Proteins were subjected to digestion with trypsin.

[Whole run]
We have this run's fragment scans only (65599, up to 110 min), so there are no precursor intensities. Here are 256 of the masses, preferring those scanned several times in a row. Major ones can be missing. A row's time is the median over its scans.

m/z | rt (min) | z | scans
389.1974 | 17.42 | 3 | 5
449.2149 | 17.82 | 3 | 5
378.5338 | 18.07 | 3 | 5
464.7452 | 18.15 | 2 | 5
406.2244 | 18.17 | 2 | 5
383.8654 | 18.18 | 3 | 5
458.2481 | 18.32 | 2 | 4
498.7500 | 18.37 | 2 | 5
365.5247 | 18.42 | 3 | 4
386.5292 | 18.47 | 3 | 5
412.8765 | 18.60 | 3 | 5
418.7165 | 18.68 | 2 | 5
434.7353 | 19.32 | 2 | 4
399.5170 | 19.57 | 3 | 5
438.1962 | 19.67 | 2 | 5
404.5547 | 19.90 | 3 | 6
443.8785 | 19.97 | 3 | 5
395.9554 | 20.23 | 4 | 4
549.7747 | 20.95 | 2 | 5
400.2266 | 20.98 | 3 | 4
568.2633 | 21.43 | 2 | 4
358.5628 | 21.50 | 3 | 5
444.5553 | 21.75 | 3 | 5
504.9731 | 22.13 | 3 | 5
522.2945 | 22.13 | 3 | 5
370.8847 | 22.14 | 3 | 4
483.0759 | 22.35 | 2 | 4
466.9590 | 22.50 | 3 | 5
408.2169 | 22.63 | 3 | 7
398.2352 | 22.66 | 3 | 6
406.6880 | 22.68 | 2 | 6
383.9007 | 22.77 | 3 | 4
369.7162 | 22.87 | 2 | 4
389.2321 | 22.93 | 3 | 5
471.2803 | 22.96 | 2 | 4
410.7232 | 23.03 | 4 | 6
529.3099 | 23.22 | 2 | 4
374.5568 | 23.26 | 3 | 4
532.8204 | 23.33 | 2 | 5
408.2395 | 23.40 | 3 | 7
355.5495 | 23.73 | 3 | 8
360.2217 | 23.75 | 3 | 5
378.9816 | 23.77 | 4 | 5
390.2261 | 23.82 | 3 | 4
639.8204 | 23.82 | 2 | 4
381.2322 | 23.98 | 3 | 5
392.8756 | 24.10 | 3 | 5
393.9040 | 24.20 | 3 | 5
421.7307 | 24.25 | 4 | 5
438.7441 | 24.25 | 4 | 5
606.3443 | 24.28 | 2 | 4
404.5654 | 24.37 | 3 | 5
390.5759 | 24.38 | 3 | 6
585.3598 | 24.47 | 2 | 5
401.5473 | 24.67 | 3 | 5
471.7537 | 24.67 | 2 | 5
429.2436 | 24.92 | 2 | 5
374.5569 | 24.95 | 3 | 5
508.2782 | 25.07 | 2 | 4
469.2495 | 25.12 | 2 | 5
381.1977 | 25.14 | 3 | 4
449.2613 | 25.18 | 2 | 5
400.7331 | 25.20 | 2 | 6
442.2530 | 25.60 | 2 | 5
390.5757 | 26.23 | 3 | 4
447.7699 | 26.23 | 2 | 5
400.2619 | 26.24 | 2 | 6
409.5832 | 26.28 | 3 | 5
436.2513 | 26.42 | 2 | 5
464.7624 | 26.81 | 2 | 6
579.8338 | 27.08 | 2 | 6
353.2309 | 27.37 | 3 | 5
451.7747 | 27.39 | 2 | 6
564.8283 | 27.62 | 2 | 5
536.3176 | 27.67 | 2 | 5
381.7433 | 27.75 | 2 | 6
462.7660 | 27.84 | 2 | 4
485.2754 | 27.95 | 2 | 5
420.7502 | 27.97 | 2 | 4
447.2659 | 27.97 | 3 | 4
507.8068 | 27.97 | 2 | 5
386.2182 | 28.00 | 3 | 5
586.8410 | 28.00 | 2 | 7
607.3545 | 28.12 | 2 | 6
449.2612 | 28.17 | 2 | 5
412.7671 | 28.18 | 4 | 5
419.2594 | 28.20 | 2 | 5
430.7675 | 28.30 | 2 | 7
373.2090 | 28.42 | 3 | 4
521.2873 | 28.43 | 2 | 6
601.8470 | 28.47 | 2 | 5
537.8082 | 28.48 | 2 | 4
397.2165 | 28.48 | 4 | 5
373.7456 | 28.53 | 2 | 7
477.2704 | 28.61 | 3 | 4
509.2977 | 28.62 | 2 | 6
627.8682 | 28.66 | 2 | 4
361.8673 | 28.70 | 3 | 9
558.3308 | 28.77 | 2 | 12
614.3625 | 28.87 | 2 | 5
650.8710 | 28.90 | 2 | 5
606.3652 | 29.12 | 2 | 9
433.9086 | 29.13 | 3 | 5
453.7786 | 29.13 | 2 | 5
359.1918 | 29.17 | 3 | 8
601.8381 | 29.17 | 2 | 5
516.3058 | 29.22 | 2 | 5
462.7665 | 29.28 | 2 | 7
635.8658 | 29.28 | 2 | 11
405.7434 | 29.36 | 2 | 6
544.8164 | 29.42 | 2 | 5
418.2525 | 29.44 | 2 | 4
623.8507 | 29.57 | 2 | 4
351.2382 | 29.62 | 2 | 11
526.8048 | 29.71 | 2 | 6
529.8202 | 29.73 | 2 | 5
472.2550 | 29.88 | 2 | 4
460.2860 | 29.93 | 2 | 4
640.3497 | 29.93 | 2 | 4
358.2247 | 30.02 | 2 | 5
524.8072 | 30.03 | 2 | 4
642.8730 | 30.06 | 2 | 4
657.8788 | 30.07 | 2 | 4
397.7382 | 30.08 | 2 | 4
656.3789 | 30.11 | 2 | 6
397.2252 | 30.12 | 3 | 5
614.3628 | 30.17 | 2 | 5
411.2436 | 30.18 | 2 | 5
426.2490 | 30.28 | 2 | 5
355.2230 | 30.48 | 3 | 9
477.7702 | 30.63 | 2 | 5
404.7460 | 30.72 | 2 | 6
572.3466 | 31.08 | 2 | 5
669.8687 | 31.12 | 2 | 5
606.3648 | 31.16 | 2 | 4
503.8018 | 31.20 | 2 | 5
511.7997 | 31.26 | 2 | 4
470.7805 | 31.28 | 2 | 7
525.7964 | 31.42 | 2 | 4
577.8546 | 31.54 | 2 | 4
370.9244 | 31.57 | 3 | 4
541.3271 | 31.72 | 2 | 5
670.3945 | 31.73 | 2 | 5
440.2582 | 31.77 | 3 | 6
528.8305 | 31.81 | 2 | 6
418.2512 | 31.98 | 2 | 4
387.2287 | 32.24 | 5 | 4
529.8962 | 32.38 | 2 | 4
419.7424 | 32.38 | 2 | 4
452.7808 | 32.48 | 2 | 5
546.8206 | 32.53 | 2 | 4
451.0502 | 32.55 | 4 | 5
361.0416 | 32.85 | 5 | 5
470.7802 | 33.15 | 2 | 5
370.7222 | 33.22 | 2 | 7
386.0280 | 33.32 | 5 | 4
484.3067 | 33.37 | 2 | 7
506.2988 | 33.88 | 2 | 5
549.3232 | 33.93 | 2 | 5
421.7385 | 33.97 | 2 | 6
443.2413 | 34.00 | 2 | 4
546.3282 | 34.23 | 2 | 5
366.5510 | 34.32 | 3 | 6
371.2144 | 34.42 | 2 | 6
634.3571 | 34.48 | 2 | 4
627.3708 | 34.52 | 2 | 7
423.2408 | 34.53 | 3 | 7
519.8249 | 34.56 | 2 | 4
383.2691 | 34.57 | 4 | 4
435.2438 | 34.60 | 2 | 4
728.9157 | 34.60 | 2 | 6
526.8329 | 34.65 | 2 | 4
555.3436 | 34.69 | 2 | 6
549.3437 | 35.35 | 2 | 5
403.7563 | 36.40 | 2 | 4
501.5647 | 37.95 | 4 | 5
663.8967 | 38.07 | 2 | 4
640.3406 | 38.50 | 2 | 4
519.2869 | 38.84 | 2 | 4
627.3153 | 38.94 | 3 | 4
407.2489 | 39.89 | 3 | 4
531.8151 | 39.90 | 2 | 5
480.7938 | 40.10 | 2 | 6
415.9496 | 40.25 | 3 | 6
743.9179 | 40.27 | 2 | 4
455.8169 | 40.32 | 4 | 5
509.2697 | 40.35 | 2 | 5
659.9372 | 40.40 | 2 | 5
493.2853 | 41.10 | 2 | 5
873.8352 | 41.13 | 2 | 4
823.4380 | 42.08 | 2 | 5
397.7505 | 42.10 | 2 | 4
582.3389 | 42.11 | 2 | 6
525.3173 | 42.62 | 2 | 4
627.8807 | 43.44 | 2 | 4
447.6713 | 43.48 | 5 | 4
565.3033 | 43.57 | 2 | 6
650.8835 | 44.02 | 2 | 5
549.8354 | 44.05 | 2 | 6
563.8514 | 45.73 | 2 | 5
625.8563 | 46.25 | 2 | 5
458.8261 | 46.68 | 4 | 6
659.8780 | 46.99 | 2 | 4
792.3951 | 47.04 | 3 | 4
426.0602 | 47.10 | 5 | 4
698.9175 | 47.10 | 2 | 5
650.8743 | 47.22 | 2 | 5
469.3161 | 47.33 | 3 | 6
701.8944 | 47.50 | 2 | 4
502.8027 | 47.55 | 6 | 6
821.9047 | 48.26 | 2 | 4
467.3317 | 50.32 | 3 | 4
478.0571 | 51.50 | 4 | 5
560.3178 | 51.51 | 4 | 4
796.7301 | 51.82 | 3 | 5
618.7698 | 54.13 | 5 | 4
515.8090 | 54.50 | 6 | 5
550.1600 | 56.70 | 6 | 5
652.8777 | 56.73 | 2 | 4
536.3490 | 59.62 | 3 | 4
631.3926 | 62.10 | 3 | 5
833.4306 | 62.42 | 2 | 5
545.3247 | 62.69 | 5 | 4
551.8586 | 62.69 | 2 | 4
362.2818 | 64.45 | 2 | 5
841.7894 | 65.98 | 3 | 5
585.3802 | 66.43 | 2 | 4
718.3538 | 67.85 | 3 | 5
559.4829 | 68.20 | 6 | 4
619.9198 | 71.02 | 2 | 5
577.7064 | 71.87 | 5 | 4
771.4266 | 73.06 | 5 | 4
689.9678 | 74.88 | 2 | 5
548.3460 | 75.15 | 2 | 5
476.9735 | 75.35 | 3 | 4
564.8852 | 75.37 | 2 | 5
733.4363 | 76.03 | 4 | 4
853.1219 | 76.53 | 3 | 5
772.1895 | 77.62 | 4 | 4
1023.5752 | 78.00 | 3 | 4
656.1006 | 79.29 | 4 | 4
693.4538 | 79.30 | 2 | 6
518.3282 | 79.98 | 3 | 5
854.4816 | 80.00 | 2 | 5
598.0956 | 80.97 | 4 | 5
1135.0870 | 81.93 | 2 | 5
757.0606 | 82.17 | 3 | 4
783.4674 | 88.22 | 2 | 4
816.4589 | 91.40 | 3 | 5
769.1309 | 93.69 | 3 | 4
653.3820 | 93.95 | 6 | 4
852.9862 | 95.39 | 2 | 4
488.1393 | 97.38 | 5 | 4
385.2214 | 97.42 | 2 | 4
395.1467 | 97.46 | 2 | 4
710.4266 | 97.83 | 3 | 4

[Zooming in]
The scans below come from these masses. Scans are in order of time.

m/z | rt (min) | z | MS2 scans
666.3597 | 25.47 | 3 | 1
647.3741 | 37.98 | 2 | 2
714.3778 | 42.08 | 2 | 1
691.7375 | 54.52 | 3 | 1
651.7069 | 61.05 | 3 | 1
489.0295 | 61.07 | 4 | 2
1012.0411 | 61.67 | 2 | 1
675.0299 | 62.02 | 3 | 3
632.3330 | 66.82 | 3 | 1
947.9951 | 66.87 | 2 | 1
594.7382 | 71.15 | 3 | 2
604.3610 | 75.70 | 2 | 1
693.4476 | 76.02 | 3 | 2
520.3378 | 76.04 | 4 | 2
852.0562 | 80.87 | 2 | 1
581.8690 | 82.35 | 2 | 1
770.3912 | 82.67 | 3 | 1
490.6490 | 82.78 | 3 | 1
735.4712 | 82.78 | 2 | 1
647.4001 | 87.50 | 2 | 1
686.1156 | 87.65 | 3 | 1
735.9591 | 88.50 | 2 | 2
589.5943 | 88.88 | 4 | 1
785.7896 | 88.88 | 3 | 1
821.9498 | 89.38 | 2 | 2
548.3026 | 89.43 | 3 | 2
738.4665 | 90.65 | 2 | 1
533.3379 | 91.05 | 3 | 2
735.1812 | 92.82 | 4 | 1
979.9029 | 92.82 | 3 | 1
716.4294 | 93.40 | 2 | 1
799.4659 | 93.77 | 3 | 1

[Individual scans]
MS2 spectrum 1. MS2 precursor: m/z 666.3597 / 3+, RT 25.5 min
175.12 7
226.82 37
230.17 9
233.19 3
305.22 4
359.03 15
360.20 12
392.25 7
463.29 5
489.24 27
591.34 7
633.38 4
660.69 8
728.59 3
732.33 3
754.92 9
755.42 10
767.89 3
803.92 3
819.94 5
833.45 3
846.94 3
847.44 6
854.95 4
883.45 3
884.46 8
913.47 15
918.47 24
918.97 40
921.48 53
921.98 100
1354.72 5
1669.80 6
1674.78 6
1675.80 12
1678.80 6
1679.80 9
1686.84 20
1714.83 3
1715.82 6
Ions assigned: 175.12 -> y1 +R | 360.20 -> y3 +AN | 489.24 -> y4 +E | 732.33 -> y6 +QD | 767.89 -> y10 2+ | 392.25 -> b1 +(+304.21)-S | 463.29 -> b2 +A | 591.34 -> b3 +Q | 833.45 -> b5 +QN | 633.38 -> b6 2+ +K(+304.21) | 754.92 -> b8 2+ +QD | 854.95 -> b10 2+ +EA | 660.69 -> precursor-NH3 3+ | 305.22 -> intact tag | 755.42 -> b8 2+ 13C
Likeliest peptide: (+304.21)-SAQQNK(+304.21)QDEANR
Assignment confidence: secure
Other possibilities: none

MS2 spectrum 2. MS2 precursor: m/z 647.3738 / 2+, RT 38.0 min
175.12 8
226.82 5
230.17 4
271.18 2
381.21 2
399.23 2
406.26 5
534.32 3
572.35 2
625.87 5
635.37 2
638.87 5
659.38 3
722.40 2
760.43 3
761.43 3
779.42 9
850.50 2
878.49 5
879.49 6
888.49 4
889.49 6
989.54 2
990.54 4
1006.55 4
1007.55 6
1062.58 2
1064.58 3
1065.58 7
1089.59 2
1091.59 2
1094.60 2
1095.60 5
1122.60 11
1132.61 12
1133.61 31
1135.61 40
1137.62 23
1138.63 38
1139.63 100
Ions assigned: 175.12 -> y1 +R | 572.35 -> y5 | 659.38 -> y6 +S | 760.43 -> y7 +T | 888.49 -> y8 +Q | 406.26 -> b1 +(+304.21)-T | 534.32 -> b2 +Q | 635.37 -> b3 +T | 722.40 -> b4 +S | 779.42 -> b5 +G | 878.49 -> b6 +V | 1006.55 -> b7 +Q | 271.18 -> y2-NH3 | 399.23 -> y3-NH3 | 850.50 -> a6
Likeliest peptide: (+304.21)-TQTSGVQIR
Assignment confidence: secure
Other possibilities: none

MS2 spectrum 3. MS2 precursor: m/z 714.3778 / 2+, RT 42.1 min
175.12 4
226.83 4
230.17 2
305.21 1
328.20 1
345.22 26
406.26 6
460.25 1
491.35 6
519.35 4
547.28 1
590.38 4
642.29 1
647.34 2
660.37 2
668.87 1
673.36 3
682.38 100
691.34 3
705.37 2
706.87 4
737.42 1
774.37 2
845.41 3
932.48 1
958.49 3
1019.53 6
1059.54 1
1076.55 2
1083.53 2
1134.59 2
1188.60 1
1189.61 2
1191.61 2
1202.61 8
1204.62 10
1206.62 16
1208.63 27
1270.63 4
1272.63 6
Ions assigned: 175.12 -> y1 +R | 345.22 -> y3 +GL | 460.25 -> y4 +D | 547.28 -> y5 +S | 691.34 -> y7 +GS | 406.26 -> b1 +(+304.21)-T | 519.35 -> b2 +I | 590.38 -> b3 +A | 737.42 -> b4 +M(+15.99) | 1083.53 -> b8 | 328.20 -> y3-NH3 | 774.37 -> y8-CH4SO | 845.41 -> y9-CH4SO | 958.49 -> y10-CH4SO | 1019.53 -> b8-CH4SO | 1076.55 -> b9-CH4SO | 491.35 -> a2 | 682.38 -> precursor-CH4SO 2+ | 705.37 -> precursor-H2O 2+ | 305.21 -> intact tag
Likeliest peptide: (+304.21)-TIAM(+15.99)GSSDGLR
Assignment confidence: secure
Other possibilities: none

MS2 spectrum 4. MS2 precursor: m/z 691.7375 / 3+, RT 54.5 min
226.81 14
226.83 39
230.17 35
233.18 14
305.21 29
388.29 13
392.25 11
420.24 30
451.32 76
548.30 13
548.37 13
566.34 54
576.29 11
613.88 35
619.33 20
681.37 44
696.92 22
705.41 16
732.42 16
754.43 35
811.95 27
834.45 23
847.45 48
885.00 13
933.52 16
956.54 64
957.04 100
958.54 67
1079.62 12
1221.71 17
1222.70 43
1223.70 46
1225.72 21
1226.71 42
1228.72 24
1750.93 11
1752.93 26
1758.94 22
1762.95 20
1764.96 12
Ions assigned: 451.32 -> y1 +K(+304.21) | 566.34 -> y2 +D | 681.37 -> y3 +N(+0.98) | 613.88 -> y5 2+ +LK(+304.21) | 420.24 -> b1 +(+304.21)-D | 548.30 -> b2 +Q | 619.33 -> b3 +A | 732.42 -> b4 +I | 847.45 -> b5 +D | 696.92 -> b7 2+ +LK(+304.21) | 754.43 -> b8 2+ +N(+0.98) | 811.95 -> b9 2+ +D | 392.25 -> a1 | 305.21 -> intact tag
Likeliest peptide: (+304.21)-DQAIDLK(+304.21)N(+0.98)DK(+304.21)
Assignment confidence: secure
Other possibilities: none

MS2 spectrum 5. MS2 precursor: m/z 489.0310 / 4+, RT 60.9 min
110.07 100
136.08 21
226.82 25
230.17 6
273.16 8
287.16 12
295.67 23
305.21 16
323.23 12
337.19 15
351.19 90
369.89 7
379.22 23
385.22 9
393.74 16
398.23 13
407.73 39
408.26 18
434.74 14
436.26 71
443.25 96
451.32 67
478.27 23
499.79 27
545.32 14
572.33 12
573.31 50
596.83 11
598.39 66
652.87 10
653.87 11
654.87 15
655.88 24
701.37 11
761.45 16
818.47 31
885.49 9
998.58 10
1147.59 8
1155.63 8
Ions assigned: 451.32 -> y1 +K(+304.21) | 598.39 -> y2 +F | 761.45 -> y3 +Y | 818.47 -> y4 +G | 478.27 -> y5 2+ +H | 436.26 -> b1 +(+304.21)-M | 573.31 -> b2 +H | 287.16 -> b2 2+ | 701.37 -> b3 +Q | 351.19 -> b3 2+ | 407.73 -> b4 2+ +I | 885.49 -> b5 +A | 443.25 -> b5 2+ | 998.58 -> b6 +L | 499.79 -> b6 2+ | 379.22 -> b7 3+ +H | 596.83 -> b8 2+ +G | 398.23 -> b8 3+ | 434.74 -> b5-NH3 2+ | 408.26 -> a1 | 545.32 -> a2 | 110.07 -> imm. H | 136.08 -> imm. Y | 305.21 -> intact tag
Likeliest peptide: (+304.21)-MHQIALHGYFK(+304.21)
Assignment confidence: secure
Other possibilities: none

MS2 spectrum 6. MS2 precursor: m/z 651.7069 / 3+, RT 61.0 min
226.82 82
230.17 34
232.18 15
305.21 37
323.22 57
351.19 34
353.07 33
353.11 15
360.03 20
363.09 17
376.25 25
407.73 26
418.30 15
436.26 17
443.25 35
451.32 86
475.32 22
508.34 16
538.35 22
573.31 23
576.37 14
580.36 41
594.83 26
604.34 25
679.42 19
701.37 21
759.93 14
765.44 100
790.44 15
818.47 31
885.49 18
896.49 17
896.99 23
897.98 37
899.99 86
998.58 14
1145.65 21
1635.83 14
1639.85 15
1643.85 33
The same neutral mass as scan 5, at another charge and at about the same time. Shared peaks include scan 5's b3, b3 2+, b4 2+, b5, b5 2+, b6, y1 and y4.
Ions assigned: 451.32 -> y1 +K(+304.21) | 818.47 -> y4 +GYF | 436.26 -> b1 +(+304.21)-M | 573.31 -> b2 +H | 701.37 -> b3 +Q | 351.19 -> b3 2+ | 407.73 -> b4 2+ +I | 885.49 -> b5 +A | 443.25 -> b5 2+ | 998.58 -> b6 +L | 305.21 -> intact tag
Likeliest peptide: (+304.21)-MHQIALHGYFK(+304.21)
Assignment confidence: secure
Other possibilities: none

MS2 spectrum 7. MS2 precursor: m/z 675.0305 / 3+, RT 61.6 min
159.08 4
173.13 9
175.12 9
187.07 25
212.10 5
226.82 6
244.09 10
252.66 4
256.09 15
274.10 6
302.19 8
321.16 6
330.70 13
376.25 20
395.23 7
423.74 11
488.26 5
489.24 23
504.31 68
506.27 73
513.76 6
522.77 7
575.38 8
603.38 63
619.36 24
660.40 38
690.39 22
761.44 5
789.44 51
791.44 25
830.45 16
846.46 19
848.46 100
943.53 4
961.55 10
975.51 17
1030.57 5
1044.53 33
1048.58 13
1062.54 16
Ions assigned: 175.12 -> y1 +R | 506.27 -> y4 +PAY | 619.36 -> y5 +I | 690.39 -> y6 +A | 791.44 -> y7 +T | 848.46 -> y8 +G | 961.55 -> y9 +I | 1048.58 -> y10 +S | 376.25 -> b1 +(+304.21)-A | 504.31 -> b2 +Q | 603.38 -> b3 +V | 660.40 -> b4 +G | 789.44 -> b5 +E | 846.46 -> b6 +G | 975.51 -> b7 +E | 1062.54 -> b8 +S | 321.16 -> y2-NH3 | 489.24 -> y4-NH3 | 830.45 -> y8-H2O | 943.53 -> y9-H2O | 1030.57 -> y10-H2O | 1044.53 -> b8-H2O | 575.38 -> a3 | 761.44 -> a5 | 159.08 -> internal-GT | 187.07 -> internal-GE | 244.09 -> internal-GEG | 256.09 -> internal-GES-H2O | 274.10 -> internal-GES
Likeliest peptide: (+304.21)-AQVGEGESIGTAIPAYR
Assignment confidence: secure
Other possibilities: none

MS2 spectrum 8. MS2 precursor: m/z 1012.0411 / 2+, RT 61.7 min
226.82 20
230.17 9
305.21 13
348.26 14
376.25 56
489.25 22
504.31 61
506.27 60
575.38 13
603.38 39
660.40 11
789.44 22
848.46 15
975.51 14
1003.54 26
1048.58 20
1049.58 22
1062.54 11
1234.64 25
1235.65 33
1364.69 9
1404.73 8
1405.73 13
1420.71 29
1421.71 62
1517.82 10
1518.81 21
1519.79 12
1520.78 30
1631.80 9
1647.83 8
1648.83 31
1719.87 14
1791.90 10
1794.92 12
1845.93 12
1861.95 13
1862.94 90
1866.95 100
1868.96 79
Same neutral mass as scan 7, at another charge and at about the same time. Shared peaks include scan 7's b3, b4, b5, b7, b8, y4, y8 and y10.
Ions assigned: 506.27 -> y4 | 848.46 -> y8 | 1048.58 -> y10 +SI | 1234.64 -> y12 +GE | 1420.71 -> y14 +GE | 1519.79 -> y15 +V | 1647.83 -> y16 +Q | 376.25 -> b1 +(+304.21)-A | 504.31 -> b2 +Q | 603.38 -> b3 +V | 660.40 -> b4 +G | 789.44 -> b5 +E | 975.51 -> b7 +GE | 1062.54 -> b8 +S | 1404.73 -> b12 | 1517.82 -> b13 +I | 489.25 -> y4-NH3 | 348.26 -> a1 | 575.38 -> a3 | 1003.54 -> precursor-NH3 2+ | 305.21 -> intact tag | 1049.58 -> y10 13C | 1235.65 -> y12 13C | 1405.73 -> b12 13C
Likeliest peptide: (+304.21)-AQVGEGESIGTAIPAYR
Assignment confidence: secure
Other possibilities: none

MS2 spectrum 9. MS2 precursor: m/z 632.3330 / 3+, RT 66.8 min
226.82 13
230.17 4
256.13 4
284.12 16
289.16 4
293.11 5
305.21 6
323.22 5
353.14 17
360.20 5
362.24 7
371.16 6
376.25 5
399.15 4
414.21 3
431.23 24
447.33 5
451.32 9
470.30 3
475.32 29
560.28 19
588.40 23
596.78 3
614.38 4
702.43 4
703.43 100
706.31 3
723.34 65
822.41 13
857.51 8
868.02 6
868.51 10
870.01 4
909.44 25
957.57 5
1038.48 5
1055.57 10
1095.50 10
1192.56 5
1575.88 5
Ions assigned: 289.16 -> y2 +NR | 360.20 -> y3 +A | 431.23 -> y4 +A | 560.28 -> y5 +E | 723.34 -> y6 +Y | 822.41 -> y7 +V | 909.44 -> y8 +S | 1038.48 -> y9 +E | 1095.50 -> y10 +G | 1192.56 -> y11 +P | 596.78 -> y11 2+ | 362.24 -> b1 +(+304.21)-G | 475.32 -> b2 +L | 588.40 -> b3 +I | 703.43 -> b4 +D | 857.51 -> b6 +PG | 414.21 -> y4-NH3 | 706.31 -> y6-NH3 | 1055.57 -> b8-H2O | 447.33 -> a2 | 284.12 -> internal-PGE | 293.11 -> internal-YE | 371.16 -> internal-PGES | 399.15 -> internal-DPGE | 305.21 -> intact tag
Likeliest peptide: (+304.21)-GLIDPGESVYEAANR
Assignment confidence: secure
Other possibilities: none

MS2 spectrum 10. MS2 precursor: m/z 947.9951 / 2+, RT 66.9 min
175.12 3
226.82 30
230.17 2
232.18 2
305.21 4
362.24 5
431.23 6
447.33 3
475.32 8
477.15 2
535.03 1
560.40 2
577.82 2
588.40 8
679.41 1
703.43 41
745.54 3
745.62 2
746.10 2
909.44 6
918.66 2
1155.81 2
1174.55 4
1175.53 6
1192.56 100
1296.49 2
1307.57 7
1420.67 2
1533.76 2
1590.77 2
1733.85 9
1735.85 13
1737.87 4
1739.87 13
The same neutral mass as scan 9, at another charge and at about the same time. The peaks in common include that scan's b1, b2, b3, b4, y4, y8 and y11.
Ions assigned: 175.12 -> y1 +R | 431.23 -> y4 +AAN | 909.44 -> y8 | 1192.56 -> y11 +PGE | 1307.57 -> y12 +D | 1420.67 -> y13 +I | 1533.76 -> y14 +L | 362.24 -> b1 +(+304.21)-G | 475.32 -> b2 +L | 588.40 -> b3 +I | 703.43 -> b4 +D | 1174.55 -> y11-H2O | 1175.53 -> y11-NH3 | 447.33 -> a2 | 560.40 -> a3 | 305.21 -> intact tag
Likeliest peptide: (+304.21)-GLIDPGESVYEAANR
Assignment confidence: secure
Other possibilities: none

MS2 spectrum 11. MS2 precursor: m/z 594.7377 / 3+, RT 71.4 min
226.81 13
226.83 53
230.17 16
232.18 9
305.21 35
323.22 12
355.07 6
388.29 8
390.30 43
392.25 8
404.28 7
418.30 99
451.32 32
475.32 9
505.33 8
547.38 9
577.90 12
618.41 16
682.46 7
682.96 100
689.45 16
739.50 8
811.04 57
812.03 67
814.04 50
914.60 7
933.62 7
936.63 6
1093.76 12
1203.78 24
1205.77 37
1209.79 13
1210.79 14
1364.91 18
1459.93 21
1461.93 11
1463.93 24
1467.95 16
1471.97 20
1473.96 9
Ions assigned: 451.32 -> y1 +K(+304.21) | 577.90 -> y5 2+ | 1364.91 -> y7 +PL | 682.96 -> y7 2+ | 418.30 -> b1 +(+304.21)-I | 390.30 -> a1 | 914.60 -> internal-PLASLK(+304.21) | 305.21 -> intact tag
Likeliest peptide: (+304.21)-IPLASLK(+304.21)K(+304.21)
Assignment confidence: uncertain
Other possibilities: (+304.21)-SLLAPLK(+304.21)K(+304.21) (outside chance)

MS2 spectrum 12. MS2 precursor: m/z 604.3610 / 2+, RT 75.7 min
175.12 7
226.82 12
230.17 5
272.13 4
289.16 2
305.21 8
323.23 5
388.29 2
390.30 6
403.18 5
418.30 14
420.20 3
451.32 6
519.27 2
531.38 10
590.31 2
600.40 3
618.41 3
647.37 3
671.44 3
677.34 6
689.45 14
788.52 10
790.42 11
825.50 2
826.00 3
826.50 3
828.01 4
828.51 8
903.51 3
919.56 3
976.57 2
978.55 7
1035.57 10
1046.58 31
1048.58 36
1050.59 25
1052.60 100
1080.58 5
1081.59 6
Ions assigned: 175.12 -> y1 +R | 289.16 -> y3 +GG | 420.20 -> y4 +M | 519.27 -> y5 +V | 590.31 -> y6 +A | 677.34 -> y7 +S | 790.42 -> y8 +I | 418.30 -> b1 +(+304.21)-L | 531.38 -> b2 +I | 618.41 -> b3 +S | 689.45 -> b4 +A | 788.52 -> b5 +V | 919.56 -> b6 +M | 976.57 -> b7 +G | 272.13 -> y3-NH3 | 403.18 -> y4-NH3 | 600.40 -> b3-H2O | 671.44 -> b4-H2O | 390.30 -> a1 | 305.21 -> intact tag
Likeliest peptide: (+304.21)-LISAVMGGR
Assignment confidence: secure
Other possibilities: none

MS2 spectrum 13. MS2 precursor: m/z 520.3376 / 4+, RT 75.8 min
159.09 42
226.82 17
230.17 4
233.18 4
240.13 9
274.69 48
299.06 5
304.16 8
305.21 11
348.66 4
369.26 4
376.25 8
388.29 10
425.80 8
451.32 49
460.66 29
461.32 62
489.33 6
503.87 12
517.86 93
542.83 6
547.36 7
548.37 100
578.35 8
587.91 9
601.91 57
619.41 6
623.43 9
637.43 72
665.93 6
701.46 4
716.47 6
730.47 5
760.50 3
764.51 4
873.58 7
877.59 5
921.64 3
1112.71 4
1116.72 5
Ions assigned: 451.32 -> y1 +K(+304.21) | 548.37 -> y2 +P | 274.69 -> y2 2+ | 619.41 -> y3 +A | 376.25 -> b1 +(+304.21)-A | 489.33 -> b2 +I | 921.64 -> b3 +K(+304.21) | 461.32 -> b3 2+ | 517.86 -> b4 2+ +I | 601.91 -> b6 2+ +PA | 637.43 -> b7 2+ +A | 730.47 -> b8 2+ +W | 240.13 -> internal-PAA | 159.09 -> imm. W | 305.21 -> intact tag
Likeliest peptide: (+304.21)-AIK(+304.21)IPAAWAPK(+304.21)
Assignment confidence: secure
Other possibilities: none

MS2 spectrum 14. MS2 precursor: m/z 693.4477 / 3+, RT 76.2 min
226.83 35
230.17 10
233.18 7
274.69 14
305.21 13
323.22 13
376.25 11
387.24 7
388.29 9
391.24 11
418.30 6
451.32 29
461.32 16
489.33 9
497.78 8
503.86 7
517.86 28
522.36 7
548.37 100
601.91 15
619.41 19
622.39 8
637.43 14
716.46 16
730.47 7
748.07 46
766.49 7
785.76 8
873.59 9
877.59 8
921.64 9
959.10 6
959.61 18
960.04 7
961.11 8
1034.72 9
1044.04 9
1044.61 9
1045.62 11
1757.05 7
Same neutral mass as scan 13, at another charge and at about the same time. Recurring here: that scan's b4 2+, b6 2+, b7 2+, b8 2+, y1, y2, y2 2+ and y3.
Ions assigned: 451.32 -> y1 +K(+304.21) | 548.37 -> y2 +P | 274.69 -> y2 2+ | 619.41 -> y3 +A | 1044.61 -> y7 | 376.25 -> b1 +(+304.21)-A | 489.33 -> b2 +I | 921.64 -> b3 +K(+304.21) | 461.32 -> b3 2+ | 1034.72 -> b4 +I | 517.86 -> b4 2+ | 601.91 -> b6 2+ +PA | 637.43 -> b7 2+ +A | 730.47 -> b8 2+ +W | 305.21 -> intact tag | 1045.62 -> y7 13C
Likeliest peptide: (+304.21)-AIK(+304.21)IPAAWAPK(+304.21)
Assignment confidence: secure
Other possibilities: none

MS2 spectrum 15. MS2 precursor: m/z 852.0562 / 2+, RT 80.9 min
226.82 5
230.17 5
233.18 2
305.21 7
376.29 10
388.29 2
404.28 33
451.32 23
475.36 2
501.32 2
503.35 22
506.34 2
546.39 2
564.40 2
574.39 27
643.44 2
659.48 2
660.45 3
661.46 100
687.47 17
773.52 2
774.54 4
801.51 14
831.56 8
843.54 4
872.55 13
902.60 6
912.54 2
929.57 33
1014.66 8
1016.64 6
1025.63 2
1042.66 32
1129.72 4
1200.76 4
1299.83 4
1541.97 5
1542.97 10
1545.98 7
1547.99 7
Ions assigned: 451.32 -> y1 +K(+304.21) | 564.40 -> y2 +L | 661.46 -> y3 +P | 774.54 -> y4 +I | 831.56 -> y5 +G | 902.60 -> y6 +A | 1016.64 -> y7 +N | 1129.72 -> y8 +L | 1200.76 -> y9 +A | 1299.83 -> y10 +V | 404.28 -> b1 +(+304.21)-V | 503.35 -> b2 +V | 574.39 -> b3 +A | 687.47 -> b4 +L | 801.51 -> b5 +N | 872.55 -> b6 +A | 929.57 -> b7 +G | 1042.66 -> b8 +I | 643.44 -> y3-H2O | 912.54 -> b7-NH3 | 1025.63 -> b8-NH3 | 376.29 -> a1 | 475.36 -> a2 | 546.39 -> a3 | 659.48 -> a4 | 773.52 -> a5 | 1014.66 -> a8 | 843.54 -> precursor-NH3 2+ | 305.21 -> intact tag
Likeliest peptide: (+304.21)-VVALNAGIPLK(+304.21)
Assignment confidence: secure
Other possibilities: none

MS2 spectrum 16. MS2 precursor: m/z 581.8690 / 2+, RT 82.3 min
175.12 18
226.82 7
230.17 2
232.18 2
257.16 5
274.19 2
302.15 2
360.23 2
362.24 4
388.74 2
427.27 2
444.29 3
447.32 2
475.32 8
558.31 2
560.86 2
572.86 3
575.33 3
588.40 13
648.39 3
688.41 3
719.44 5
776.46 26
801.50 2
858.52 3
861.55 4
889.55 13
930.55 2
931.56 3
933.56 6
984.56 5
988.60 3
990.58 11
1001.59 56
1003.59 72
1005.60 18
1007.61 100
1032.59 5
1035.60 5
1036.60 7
Ions assigned: 175.12 -> y1 +R | 274.19 -> y2 +V | 444.29 -> y4 +GL | 575.33 -> y5 +M | 688.41 -> y6 +L | 801.50 -> y7 +I | 362.24 -> b1 +(+304.21)-G | 475.32 -> b2 +I | 588.40 -> b3 +L | 719.44 -> b4 +M | 776.46 -> b5 +G | 889.55 -> b6 +L | 257.16 -> y2-NH3 | 427.27 -> y4-NH3 | 558.31 -> y5-NH3 | 447.32 -> a2 | 861.55 -> a6 | 572.86 -> precursor-H2O 2+ | 302.15 -> internal-LMG
Likeliest peptide: (+304.21)-GILMGLVR
Assignment confidence: secure
Other possibilities: none

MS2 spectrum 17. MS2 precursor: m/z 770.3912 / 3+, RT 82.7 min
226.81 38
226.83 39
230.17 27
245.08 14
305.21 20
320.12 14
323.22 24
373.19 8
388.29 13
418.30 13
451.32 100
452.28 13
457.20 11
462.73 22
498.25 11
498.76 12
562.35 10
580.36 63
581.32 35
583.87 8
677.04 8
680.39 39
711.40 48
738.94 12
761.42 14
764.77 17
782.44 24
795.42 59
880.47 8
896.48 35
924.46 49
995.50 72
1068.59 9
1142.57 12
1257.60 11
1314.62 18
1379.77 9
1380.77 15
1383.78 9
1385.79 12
Ions assigned: 451.32 -> y1 +K(+304.21) | 580.36 -> y2 +E | 711.40 -> y3 +M | 782.44 -> y4 +A | 896.48 -> y5 +N | 452.28 -> b1 +(+304.21)-F | 581.32 -> b2 +E | 680.39 -> b3 +V | 795.42 -> b4 +D | 924.46 -> b5 +E | 995.50 -> b6 +A | 1142.57 -> b7 +F | 1257.60 -> b8 +D | 1314.62 -> b9 +G | 562.35 -> y2-H2O | 245.08 -> internal-DE | 320.12 -> internal-FDG | 305.21 -> intact tag
Likeliest peptide: (+304.21)-FEVDEAFDGVNAMEK(+304.21)
Assignment confidence: secure
Other possibilities: none

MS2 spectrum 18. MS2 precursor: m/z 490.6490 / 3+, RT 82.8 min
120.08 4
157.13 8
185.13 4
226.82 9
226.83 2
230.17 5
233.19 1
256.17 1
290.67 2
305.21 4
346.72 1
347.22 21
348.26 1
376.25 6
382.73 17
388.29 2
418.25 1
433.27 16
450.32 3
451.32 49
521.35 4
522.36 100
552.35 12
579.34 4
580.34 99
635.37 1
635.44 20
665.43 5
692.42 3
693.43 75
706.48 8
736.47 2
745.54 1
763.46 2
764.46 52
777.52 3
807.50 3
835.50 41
Ions assigned: 451.32 -> y1 +K(+304.21) | 522.36 -> y2 +A | 635.44 -> y3 +I | 706.48 -> y4 +A | 777.52 -> y5 +A | 376.25 -> b1 +(+304.21)-A | 433.27 -> b2 +G | 580.34 -> b3 +F | 693.43 -> b4 +L | 764.46 -> b5 +A | 835.50 -> b6 +A | 348.26 -> a1 | 552.35 -> a3 | 665.43 -> a4 | 736.47 -> a5 | 807.50 -> a6 | 157.13 -> internal-LA-CO | 185.13 -> internal-LA | 256.17 -> internal-LAA | 120.08 -> imm. F | 305.21 -> intact tag
Likeliest peptide: (+304.21)-AGFLAAIAK(+304.21)
Assignment confidence: secure
Other possibilities: none

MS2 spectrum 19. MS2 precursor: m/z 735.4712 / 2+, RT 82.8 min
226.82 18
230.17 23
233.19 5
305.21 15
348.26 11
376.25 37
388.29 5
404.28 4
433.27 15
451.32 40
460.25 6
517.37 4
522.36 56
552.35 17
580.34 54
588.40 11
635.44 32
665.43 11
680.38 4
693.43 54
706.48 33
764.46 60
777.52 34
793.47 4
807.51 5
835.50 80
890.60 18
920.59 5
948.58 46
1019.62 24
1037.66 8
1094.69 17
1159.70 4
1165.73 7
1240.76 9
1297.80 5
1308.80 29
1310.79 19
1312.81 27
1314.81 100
The same neutral mass as scan 18, in a different charge state and at about the same time. The peaks in common include scan 18's b4, b5, b6, y1, y2, y3, y4 and y5.
Ions assigned: 451.32 -> y1 +K(+304.21) | 522.36 -> y2 +A | 635.44 -> y3 +I | 706.48 -> y4 +A | 777.52 -> y5 +A | 890.60 -> y6 +L | 1037.66 -> y7 +F | 1094.69 -> y8 +G | 376.25 -> b1 +(+304.21)-A | 433.27 -> b2 +G | 580.34 -> b3 +F | 693.43 -> b4 +L | 764.46 -> b5 +A | 835.50 -> b6 +A | 948.58 -> b7 +I | 1019.62 -> b8 +A | 348.26 -> a1 | 552.35 -> a3 | 665.43 -> a4 | 807.51 -> a6 | 920.59 -> a7 | 305.21 -> intact tag
Likeliest peptide: (+304.21)-AGFLAAIAK(+304.21)
Assignment confidence: secure
Other possibilities: none

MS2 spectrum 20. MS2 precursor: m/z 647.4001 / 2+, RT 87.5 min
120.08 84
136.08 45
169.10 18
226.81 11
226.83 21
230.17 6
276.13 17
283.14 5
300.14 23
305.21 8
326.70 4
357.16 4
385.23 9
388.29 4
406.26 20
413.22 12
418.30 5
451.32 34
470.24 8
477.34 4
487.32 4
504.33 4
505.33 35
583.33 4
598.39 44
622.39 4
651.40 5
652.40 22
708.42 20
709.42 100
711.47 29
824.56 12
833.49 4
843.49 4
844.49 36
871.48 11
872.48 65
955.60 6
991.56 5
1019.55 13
Ions assigned: 451.32 -> y1 +K(+304.21) | 598.39 -> y2 +F | 711.47 -> y3 +L | 824.56 -> y4 +L | 955.60 -> y5 +M | 470.24 -> b5 | 583.33 -> b6 +L | 843.49 -> b8 +LF | 300.14 -> internal-PAM | 413.22 -> internal-IPAM | 120.08 -> imm. F | 305.21 -> intact tag
Likeliest peptide: GIPAMLLFK(+304.21)
Assignment confidence: secure
Other possibilities: none

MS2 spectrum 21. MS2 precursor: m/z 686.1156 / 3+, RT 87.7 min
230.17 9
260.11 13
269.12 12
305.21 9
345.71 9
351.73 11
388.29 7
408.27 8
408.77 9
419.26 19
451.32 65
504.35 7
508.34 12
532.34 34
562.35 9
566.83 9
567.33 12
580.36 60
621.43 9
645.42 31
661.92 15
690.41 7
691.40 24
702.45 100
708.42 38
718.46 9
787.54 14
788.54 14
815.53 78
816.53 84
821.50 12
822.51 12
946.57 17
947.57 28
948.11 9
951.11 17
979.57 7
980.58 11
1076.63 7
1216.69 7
Ions assigned: 451.32 -> y1 +K(+304.21) | 508.34 -> y2 +G | 621.43 -> y3 +L | 562.35 -> y7 2+ | 661.92 -> b6 2+ | 718.46 -> b7 2+ +L | 305.21 -> intact tag
Likeliest peptide: (+304.21)-VK(+304.21)PLFELLGK(+304.21)
Assignment confidence: probable
Other possibilities: none
Apparently also in the isolation window: (+304.21)-NLLGLMQGTLQEK(+304.21) [z=3] - 532.34 -> b2 | 580.36 -> y2 | 645.42 -> b3 | 702.45 -> b4 | 708.42 -> y3 | 815.53 -> b5 | 821.50 -> y4 | 946.57 -> b6 | 979.57 -> y6

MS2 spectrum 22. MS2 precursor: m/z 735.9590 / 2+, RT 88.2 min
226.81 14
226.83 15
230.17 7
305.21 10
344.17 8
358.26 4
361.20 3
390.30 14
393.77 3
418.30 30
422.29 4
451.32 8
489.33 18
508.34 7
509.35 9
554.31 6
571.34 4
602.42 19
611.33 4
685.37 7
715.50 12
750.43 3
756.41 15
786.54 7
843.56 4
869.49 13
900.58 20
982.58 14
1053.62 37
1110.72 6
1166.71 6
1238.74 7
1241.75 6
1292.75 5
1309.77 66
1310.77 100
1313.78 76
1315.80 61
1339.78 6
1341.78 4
Ions assigned: 361.20 -> y2 +WR | 571.34 -> y4 +PL | 685.37 -> y6 +GG | 756.41 -> y7 +A | 869.49 -> y8 +I | 982.58 -> y9 +L | 1053.62 -> y10 +A | 418.30 -> b1 +(+304.21)-I | 489.33 -> b2 +A | 602.42 -> b3 +L | 715.50 -> b4 +I | 786.54 -> b5 +A | 843.56 -> b6 +G | 900.58 -> b7 +G | 1110.72 -> b9 +PL | 344.17 -> y2-NH3 | 554.31 -> y4-NH3 | 611.33 -> y5-NH3 | 390.30 -> a1 | 305.21 -> intact tag
Likeliest peptide: (+304.21)-IALIAGGPLWR
Assignment confidence: secure
Other possibilities: none

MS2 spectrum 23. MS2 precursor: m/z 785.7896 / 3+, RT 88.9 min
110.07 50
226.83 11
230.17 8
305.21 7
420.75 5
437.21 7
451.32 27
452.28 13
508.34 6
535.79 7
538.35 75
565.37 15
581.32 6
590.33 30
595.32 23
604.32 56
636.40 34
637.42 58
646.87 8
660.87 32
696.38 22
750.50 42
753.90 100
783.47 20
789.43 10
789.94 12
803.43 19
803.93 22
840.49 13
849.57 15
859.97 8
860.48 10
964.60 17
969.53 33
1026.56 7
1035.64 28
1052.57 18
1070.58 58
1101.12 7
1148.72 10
Ions assigned: 451.32 -> y1 +K(+304.21) | 538.35 -> y2 +S | 637.42 -> y3 +V | 750.50 -> y4 +L | 849.57 -> y5 +V | 964.60 -> y6 +D | 1035.64 -> y7 +A | 1148.72 -> y8 +L | 860.48 -> y13 2+ | 452.28 -> b1 +(+304.21)-F | 565.37 -> b2 +L | 636.40 -> b3 +A | 783.47 -> b4 +F | 840.49 -> b5 +G | 969.53 -> b6 +E | 1070.58 -> b7 +T | 604.32 -> b8 2+ +H | 660.87 -> b9 2+ +L | 696.38 -> b10 2+ +A | 753.90 -> b11 2+ +D | 803.43 -> b12 2+ +V | 859.97 -> b13 2+ +L | 1052.57 -> b7-H2O | 595.32 -> b8-H2O 2+ | 437.21 -> internal-HLAD | 110.07 -> imm. H | 305.21 -> intact tag | 803.93 -> b12 2+ 13C
Likeliest peptide: (+304.21)-FLAFGETHLADVLVSK(+304.21)
Assignment confidence: secure
Other possibilities: none

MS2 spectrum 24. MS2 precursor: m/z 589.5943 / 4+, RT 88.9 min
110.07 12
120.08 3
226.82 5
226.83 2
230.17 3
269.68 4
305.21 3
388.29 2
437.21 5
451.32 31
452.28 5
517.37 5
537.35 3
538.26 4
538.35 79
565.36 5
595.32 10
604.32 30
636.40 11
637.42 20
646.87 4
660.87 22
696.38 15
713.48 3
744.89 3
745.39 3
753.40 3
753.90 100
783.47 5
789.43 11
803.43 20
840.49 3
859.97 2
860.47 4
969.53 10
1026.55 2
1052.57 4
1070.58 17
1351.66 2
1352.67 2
Same neutral mass as scan 23, at another charge and at about the same time. Recurring here: scan 23's b10 2+, b11 2+, b12 2+, b13 2+, y1, y2, y3 and y13 2+.
Ions assigned: 451.32 -> y1 +K(+304.21) | 538.35 -> y2 +S | 269.68 -> y2 2+ | 637.42 -> y3 +V | 860.47 -> y13 2+ | 452.28 -> b1 +(+304.21)-F | 565.36 -> b2 +L | 636.40 -> b3 +A | 783.47 -> b4 +F | 840.49 -> b5 +G | 969.53 -> b6 +E | 1070.58 -> b7 +T | 604.32 -> b8 2+ +H | 660.87 -> b9 2+ +L | 696.38 -> b10 2+ +A | 753.90 -> b11 2+ +D | 803.43 -> b12 2+ +V | 859.97 -> b13 2+ +L | 1052.57 -> b7-H2O | 595.32 -> b8-H2O 2+ | 744.89 -> b11-H2O 2+ | 437.21 -> internal-HLAD | 110.07 -> imm. H | 120.08 -> imm. F | 305.21 -> intact tag | 745.39 -> b11-H2O 2+ 13C
Likeliest peptide: (+304.21)-FLAFGETHLADVLVSK(+304.21)
Assignment confidence: secure
Other possibilities: none

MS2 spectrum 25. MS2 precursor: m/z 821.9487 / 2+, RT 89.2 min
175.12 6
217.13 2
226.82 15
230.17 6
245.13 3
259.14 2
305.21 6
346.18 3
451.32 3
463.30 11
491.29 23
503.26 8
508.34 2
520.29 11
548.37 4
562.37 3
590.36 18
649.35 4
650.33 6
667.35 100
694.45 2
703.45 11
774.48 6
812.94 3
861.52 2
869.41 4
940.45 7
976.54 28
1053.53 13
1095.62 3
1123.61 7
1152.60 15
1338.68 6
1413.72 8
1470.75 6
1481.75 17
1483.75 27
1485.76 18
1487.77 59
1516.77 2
Ions assigned: 175.12 -> y1 +R | 520.29 -> y4 +PFT | 667.35 -> y5 +F | 869.41 -> y7 +SD | 940.45 -> y8 +A | 1053.53 -> y9 +L | 1152.60 -> y10 +V | 491.29 -> b1 +(+304.21)-W | 590.36 -> b2 +V | 703.45 -> b3 +L | 774.48 -> b4 +A | 861.52 -> b5 +S | 976.54 -> b6 +D | 1123.61 -> b7 +F | 259.14 -> y2-NH3 | 503.26 -> y4-NH3 | 649.35 -> y5-H2O | 650.33 -> y5-NH3 | 463.30 -> a1 | 562.37 -> a2 | 1095.62 -> a7 | 812.94 -> precursor-H2O 2+ | 217.13 -> internal-FP-CO | 245.13 -> internal-FP | 346.18 -> internal-PFT | 305.21 -> intact tag
Likeliest peptide: (+304.21)-WVLASDFPFTR
Assignment confidence: secure
Other possibilities: none

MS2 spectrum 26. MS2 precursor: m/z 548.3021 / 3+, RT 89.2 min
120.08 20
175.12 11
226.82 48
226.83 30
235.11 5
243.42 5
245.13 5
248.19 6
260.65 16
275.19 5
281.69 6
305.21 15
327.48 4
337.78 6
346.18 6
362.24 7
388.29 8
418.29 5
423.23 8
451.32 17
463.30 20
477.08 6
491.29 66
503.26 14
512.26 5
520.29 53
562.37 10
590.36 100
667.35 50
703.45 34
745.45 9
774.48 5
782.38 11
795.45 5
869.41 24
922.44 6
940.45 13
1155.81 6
Same neutral mass as scan 25, at another charge and at about the same time. The peaks in common include that scan's b2, b3, b4, y1, y4, y5, y7 and y8.
Ions assigned: 175.12 -> y1 +R | 423.23 -> y3 +FT | 520.29 -> y4 +P | 260.65 -> y4 2+ | 667.35 -> y5 +F | 782.38 -> y6 +D | 869.41 -> y7 +S | 940.45 -> y8 +A | 491.29 -> b1 +(+304.21)-W | 590.36 -> b2 +V | 703.45 -> b3 +L | 774.48 -> b4 +A | 503.26 -> y4-NH3 | 922.44 -> y8-H2O | 463.30 -> a1 | 562.37 -> a2 | 245.13 -> internal-FP | 346.18 -> internal-PFT | 120.08 -> imm. F | 305.21 -> intact tag
Likeliest peptide: (+304.21)-WVLASDFPFTR
Assignment confidence: secure
Other possibilities: none

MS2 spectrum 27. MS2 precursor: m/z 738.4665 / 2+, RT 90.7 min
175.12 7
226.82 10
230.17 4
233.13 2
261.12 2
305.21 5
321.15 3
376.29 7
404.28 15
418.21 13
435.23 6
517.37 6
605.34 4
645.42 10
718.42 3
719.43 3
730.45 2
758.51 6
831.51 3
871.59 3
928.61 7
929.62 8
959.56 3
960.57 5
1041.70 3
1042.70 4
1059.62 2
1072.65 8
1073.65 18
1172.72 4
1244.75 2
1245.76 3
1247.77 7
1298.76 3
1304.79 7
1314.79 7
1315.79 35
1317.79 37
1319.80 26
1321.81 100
Ions assigned: 175.12 -> y1 +R | 435.23 -> y3 +PY | 605.34 -> y5 +GL | 718.42 -> y6 +L | 831.51 -> y7 +L | 959.56 -> y8 +Q | 1072.65 -> y9 +L | 404.28 -> b1 +(+304.21)-V | 517.37 -> b2 +L | 645.42 -> b3 +Q | 758.51 -> b4 +L | 871.59 -> b5 +L | 928.61 -> b6 +G | 1041.70 -> b7 +L | 321.15 -> y2-NH3 | 418.21 -> y3-NH3 | 376.29 -> a1 | 305.21 -> intact tag | 929.62 -> b6 13C | 1042.70 -> b7 13C
Likeliest peptide: (+304.21)-VLQLLGLPYR
Assignment confidence: secure
Other possibilities: none

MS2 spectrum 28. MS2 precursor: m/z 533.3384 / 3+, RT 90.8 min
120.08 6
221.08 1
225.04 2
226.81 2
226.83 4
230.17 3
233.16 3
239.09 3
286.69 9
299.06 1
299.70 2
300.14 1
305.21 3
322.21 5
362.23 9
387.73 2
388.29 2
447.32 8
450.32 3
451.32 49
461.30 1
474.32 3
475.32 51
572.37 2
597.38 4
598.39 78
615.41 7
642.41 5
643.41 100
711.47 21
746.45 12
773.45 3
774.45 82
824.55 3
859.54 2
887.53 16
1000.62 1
Relative to scan 20, this peptide measures about 304.21 Da heavier. Shared peaks include that scan's y1, y2, y3 and y4. Moved by the same mass: that scan's b5 to 774.45, b6 to 887.53.
Ions assigned: 451.32 -> y1 +K(+304.21) | 598.39 -> y2 +F | 299.70 -> y2 2+ | 711.47 -> y3 +L | 824.55 -> y4 +L | 362.23 -> b1 +(+304.21)-G | 475.32 -> b2 +I | 572.37 -> b3 +P | 643.41 -> b4 +A | 774.45 -> b5 +M | 887.53 -> b6 +L | 1000.62 -> b7 +L | 447.32 -> a2 | 615.41 -> a4 | 746.45 -> a5 | 859.54 -> a6 | 300.14 -> internal-PAM | 120.08 -> imm. F | 305.21 -> intact tag
Likeliest peptide: (+304.21)-GIPAMLLFK(+304.21)
Assignment confidence: secure
Other possibilities: none

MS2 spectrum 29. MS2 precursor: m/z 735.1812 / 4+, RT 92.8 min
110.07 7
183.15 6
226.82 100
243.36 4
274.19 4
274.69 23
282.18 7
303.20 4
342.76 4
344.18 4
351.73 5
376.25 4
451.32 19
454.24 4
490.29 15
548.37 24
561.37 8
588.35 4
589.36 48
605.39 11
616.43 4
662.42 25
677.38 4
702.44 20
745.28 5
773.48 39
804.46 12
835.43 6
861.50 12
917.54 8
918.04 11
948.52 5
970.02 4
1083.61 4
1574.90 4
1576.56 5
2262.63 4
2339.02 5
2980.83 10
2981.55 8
Ions assigned: 451.32 -> y1 +K(+304.21) | 548.37 -> y2 +P | 274.69 -> y2 2+ | 605.39 -> y3 +G | 303.20 -> y3 2+ | 662.42 -> y4 +G | 376.25 -> b1 +(+304.21)-A | 490.29 -> b2 +N | 589.36 -> b3 +V | 702.44 -> b4 +L | 773.48 -> b5 +A | 804.46 -> b13 2+ | 917.54 -> b15 2+ +IL | 561.37 -> a3 | 282.18 -> internal-LAP | 110.07 -> imm. H | 918.04 -> b15 2+ 13C
Likeliest peptide: (+304.21)-ANVLAPLASETVHILLNNTGGPK(+304.21)
Assignment confidence: secure
Other possibilities: none

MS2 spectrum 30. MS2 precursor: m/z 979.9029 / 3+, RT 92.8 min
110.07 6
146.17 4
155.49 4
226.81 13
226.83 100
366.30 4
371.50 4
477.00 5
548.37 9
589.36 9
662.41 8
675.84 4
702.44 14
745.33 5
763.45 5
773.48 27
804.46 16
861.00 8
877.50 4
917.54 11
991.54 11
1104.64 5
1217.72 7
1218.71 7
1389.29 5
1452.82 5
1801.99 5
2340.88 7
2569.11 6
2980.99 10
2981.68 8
Same neutral mass as scan 29, at another charge and at about the same time. Shared peaks include scan 29's b3, b4, b5, b13 2+, b15 2+, y2 and y4.
Ions assigned: 548.37 -> y2 +PK(+304.21) | 662.41 -> y4 +GG | 763.45 -> y5 +T | 877.50 -> y6 +N | 991.54 -> y7 +N | 1104.64 -> y8 +L | 1217.72 -> y9 +L | 589.36 -> b3 +(+304.21)-ANV | 702.44 -> b4 +L | 773.48 -> b5 +A | 804.46 -> b13 2+ | 861.00 -> b14 2+ +I | 917.54 -> b15 2+ +L | 110.07 -> imm. H
Likeliest peptide: (+304.21)-ANVLAPLASETVHILLNNTGGPK(+304.21)
Assignment confidence: secure
Other possibilities: none

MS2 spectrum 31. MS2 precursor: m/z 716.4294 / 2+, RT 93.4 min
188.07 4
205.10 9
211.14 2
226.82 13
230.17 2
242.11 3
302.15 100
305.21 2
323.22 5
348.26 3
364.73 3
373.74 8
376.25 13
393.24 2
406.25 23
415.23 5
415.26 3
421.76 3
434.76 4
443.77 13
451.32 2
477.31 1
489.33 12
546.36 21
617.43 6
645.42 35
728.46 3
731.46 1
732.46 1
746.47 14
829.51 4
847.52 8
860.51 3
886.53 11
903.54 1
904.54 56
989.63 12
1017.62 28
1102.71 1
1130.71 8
Ions assigned: 205.10 -> y1 +W | 302.15 -> y2 +P | 415.23 -> y3 +L | 376.25 -> b1 +(+304.21)-A | 489.33 -> b2 +L | 546.36 -> b3 +G | 645.42 -> b4 +V | 746.47 -> b5 +T | 847.52 -> b6 +T | 904.54 -> b7 +G | 1017.62 -> b8 +I | 1130.71 -> b9 +L | 728.46 -> b5-H2O | 829.51 -> b6-H2O | 886.53 -> b7-H2O | 348.26 -> a1 | 617.43 -> a4 | 989.63 -> a8 | 1102.71 -> a9 | 211.14 -> internal-LP | 305.21 -> intact tag
Likeliest peptide: (+304.21)-ALGVTTGILPW
Assignment confidence: secure
Other possibilities: none

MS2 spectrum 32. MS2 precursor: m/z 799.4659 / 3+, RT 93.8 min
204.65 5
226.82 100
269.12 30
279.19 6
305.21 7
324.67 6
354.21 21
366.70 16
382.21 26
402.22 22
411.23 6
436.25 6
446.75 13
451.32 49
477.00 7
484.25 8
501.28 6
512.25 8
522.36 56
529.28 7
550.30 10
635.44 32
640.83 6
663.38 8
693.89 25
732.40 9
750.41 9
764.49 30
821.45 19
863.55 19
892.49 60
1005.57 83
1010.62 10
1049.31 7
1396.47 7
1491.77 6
Ions assigned: 451.32 -> y1 +K(+304.21) | 522.36 -> y2 +A | 635.44 -> y3 +L | 764.49 -> y4 +E | 863.55 -> y5 +V | 1010.62 -> y6 +F | 436.25 -> b1 +(+304.21)-M | 550.30 -> b2 +N | 663.38 -> b3 +L | 750.41 -> b4 +S | 821.45 -> b5 +A | 892.49 -> b6 +A | 1005.57 -> b7 +L | 732.40 -> b4-H2O | 269.12 -> internal-PGN | 382.21 -> internal-LPGN | 529.28 -> internal-PGNLF | 305.21 -> intact tag
Likeliest peptide: (+304.21)-MNLSAALPGNLFVELAK(+304.21)
Assignment confidence: secure
Other possibilities: none

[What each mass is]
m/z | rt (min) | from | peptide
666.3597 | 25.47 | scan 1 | (+304.21)-SAQQNK(+304.21)QDEANR
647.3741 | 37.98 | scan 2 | (+304.21)-TQTSGVQIR
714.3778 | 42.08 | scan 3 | (+304.21)-TIAM(+15.99)GSSDGLR
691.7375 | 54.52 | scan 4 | (+304.21)-DQAIDLK(+304.21)N(+0.98)DK(+304.21)
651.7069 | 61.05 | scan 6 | (+304.21)-MHQIALHGYFK(+304.21)
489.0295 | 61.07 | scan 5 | (+304.21)-MHQIALHGYFK(+304.21)
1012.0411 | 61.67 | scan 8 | (+304.21)-AQVGEGESIGTAIPAYR
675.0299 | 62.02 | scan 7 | (+304.21)-AQVGEGESIGTAIPAYR
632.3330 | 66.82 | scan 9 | (+304.21)-GLIDPGESVYEAANR
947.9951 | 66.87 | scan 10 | (+304.21)-GLIDPGESVYEAANR
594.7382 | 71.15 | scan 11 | (+304.21)-IPLASLK(+304.21)K(+304.21) (uncertain)
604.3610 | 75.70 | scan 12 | (+304.21)-LISAVMGGR
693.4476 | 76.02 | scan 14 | (+304.21)-AIK(+304.21)IPAAWAPK(+304.21)
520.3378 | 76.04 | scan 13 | (+304.21)-AIK(+304.21)IPAAWAPK(+304.21)
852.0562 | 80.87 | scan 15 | (+304.21)-VVALNAGIPLK(+304.21)
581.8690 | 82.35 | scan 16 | (+304.21)-GILMGLVR
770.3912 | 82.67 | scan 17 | (+304.21)-FEVDEAFDGVNAMEK(+304.21)
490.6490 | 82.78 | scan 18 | (+304.21)-AGFLAAIAK(+304.21)
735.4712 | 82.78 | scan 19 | (+304.21)-AGFLAAIAK(+304.21)
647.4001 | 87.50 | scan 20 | GIPAMLLFK(+304.21)
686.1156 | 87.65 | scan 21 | (+304.21)-VK(+304.21)PLFELLGK(+304.21)
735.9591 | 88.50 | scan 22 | (+304.21)-IALIAGGPLWR
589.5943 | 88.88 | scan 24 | (+304.21)-FLAFGETHLADVLVSK(+304.21)
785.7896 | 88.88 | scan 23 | (+304.21)-FLAFGETHLADVLVSK(+304.21)
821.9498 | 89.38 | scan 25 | (+304.21)-WVLASDFPFTR
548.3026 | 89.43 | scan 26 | (+304.21)-WVLASDFPFTR
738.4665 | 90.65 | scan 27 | (+304.21)-VLQLLGLPYR
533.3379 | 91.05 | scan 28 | (+304.21)-GIPAMLLFK(+304.21)
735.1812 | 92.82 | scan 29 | (+304.21)-ANVLAPLASETVHILLNNTGGPK(+304.21)
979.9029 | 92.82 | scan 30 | (+304.21)-ANVLAPLASETVHILLNNTGGPK(+304.21)
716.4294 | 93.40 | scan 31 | (+304.21)-ALGVTTGILPW
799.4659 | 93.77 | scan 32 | (+304.21)-MNLSAALPGNLFVELAK(+304.21)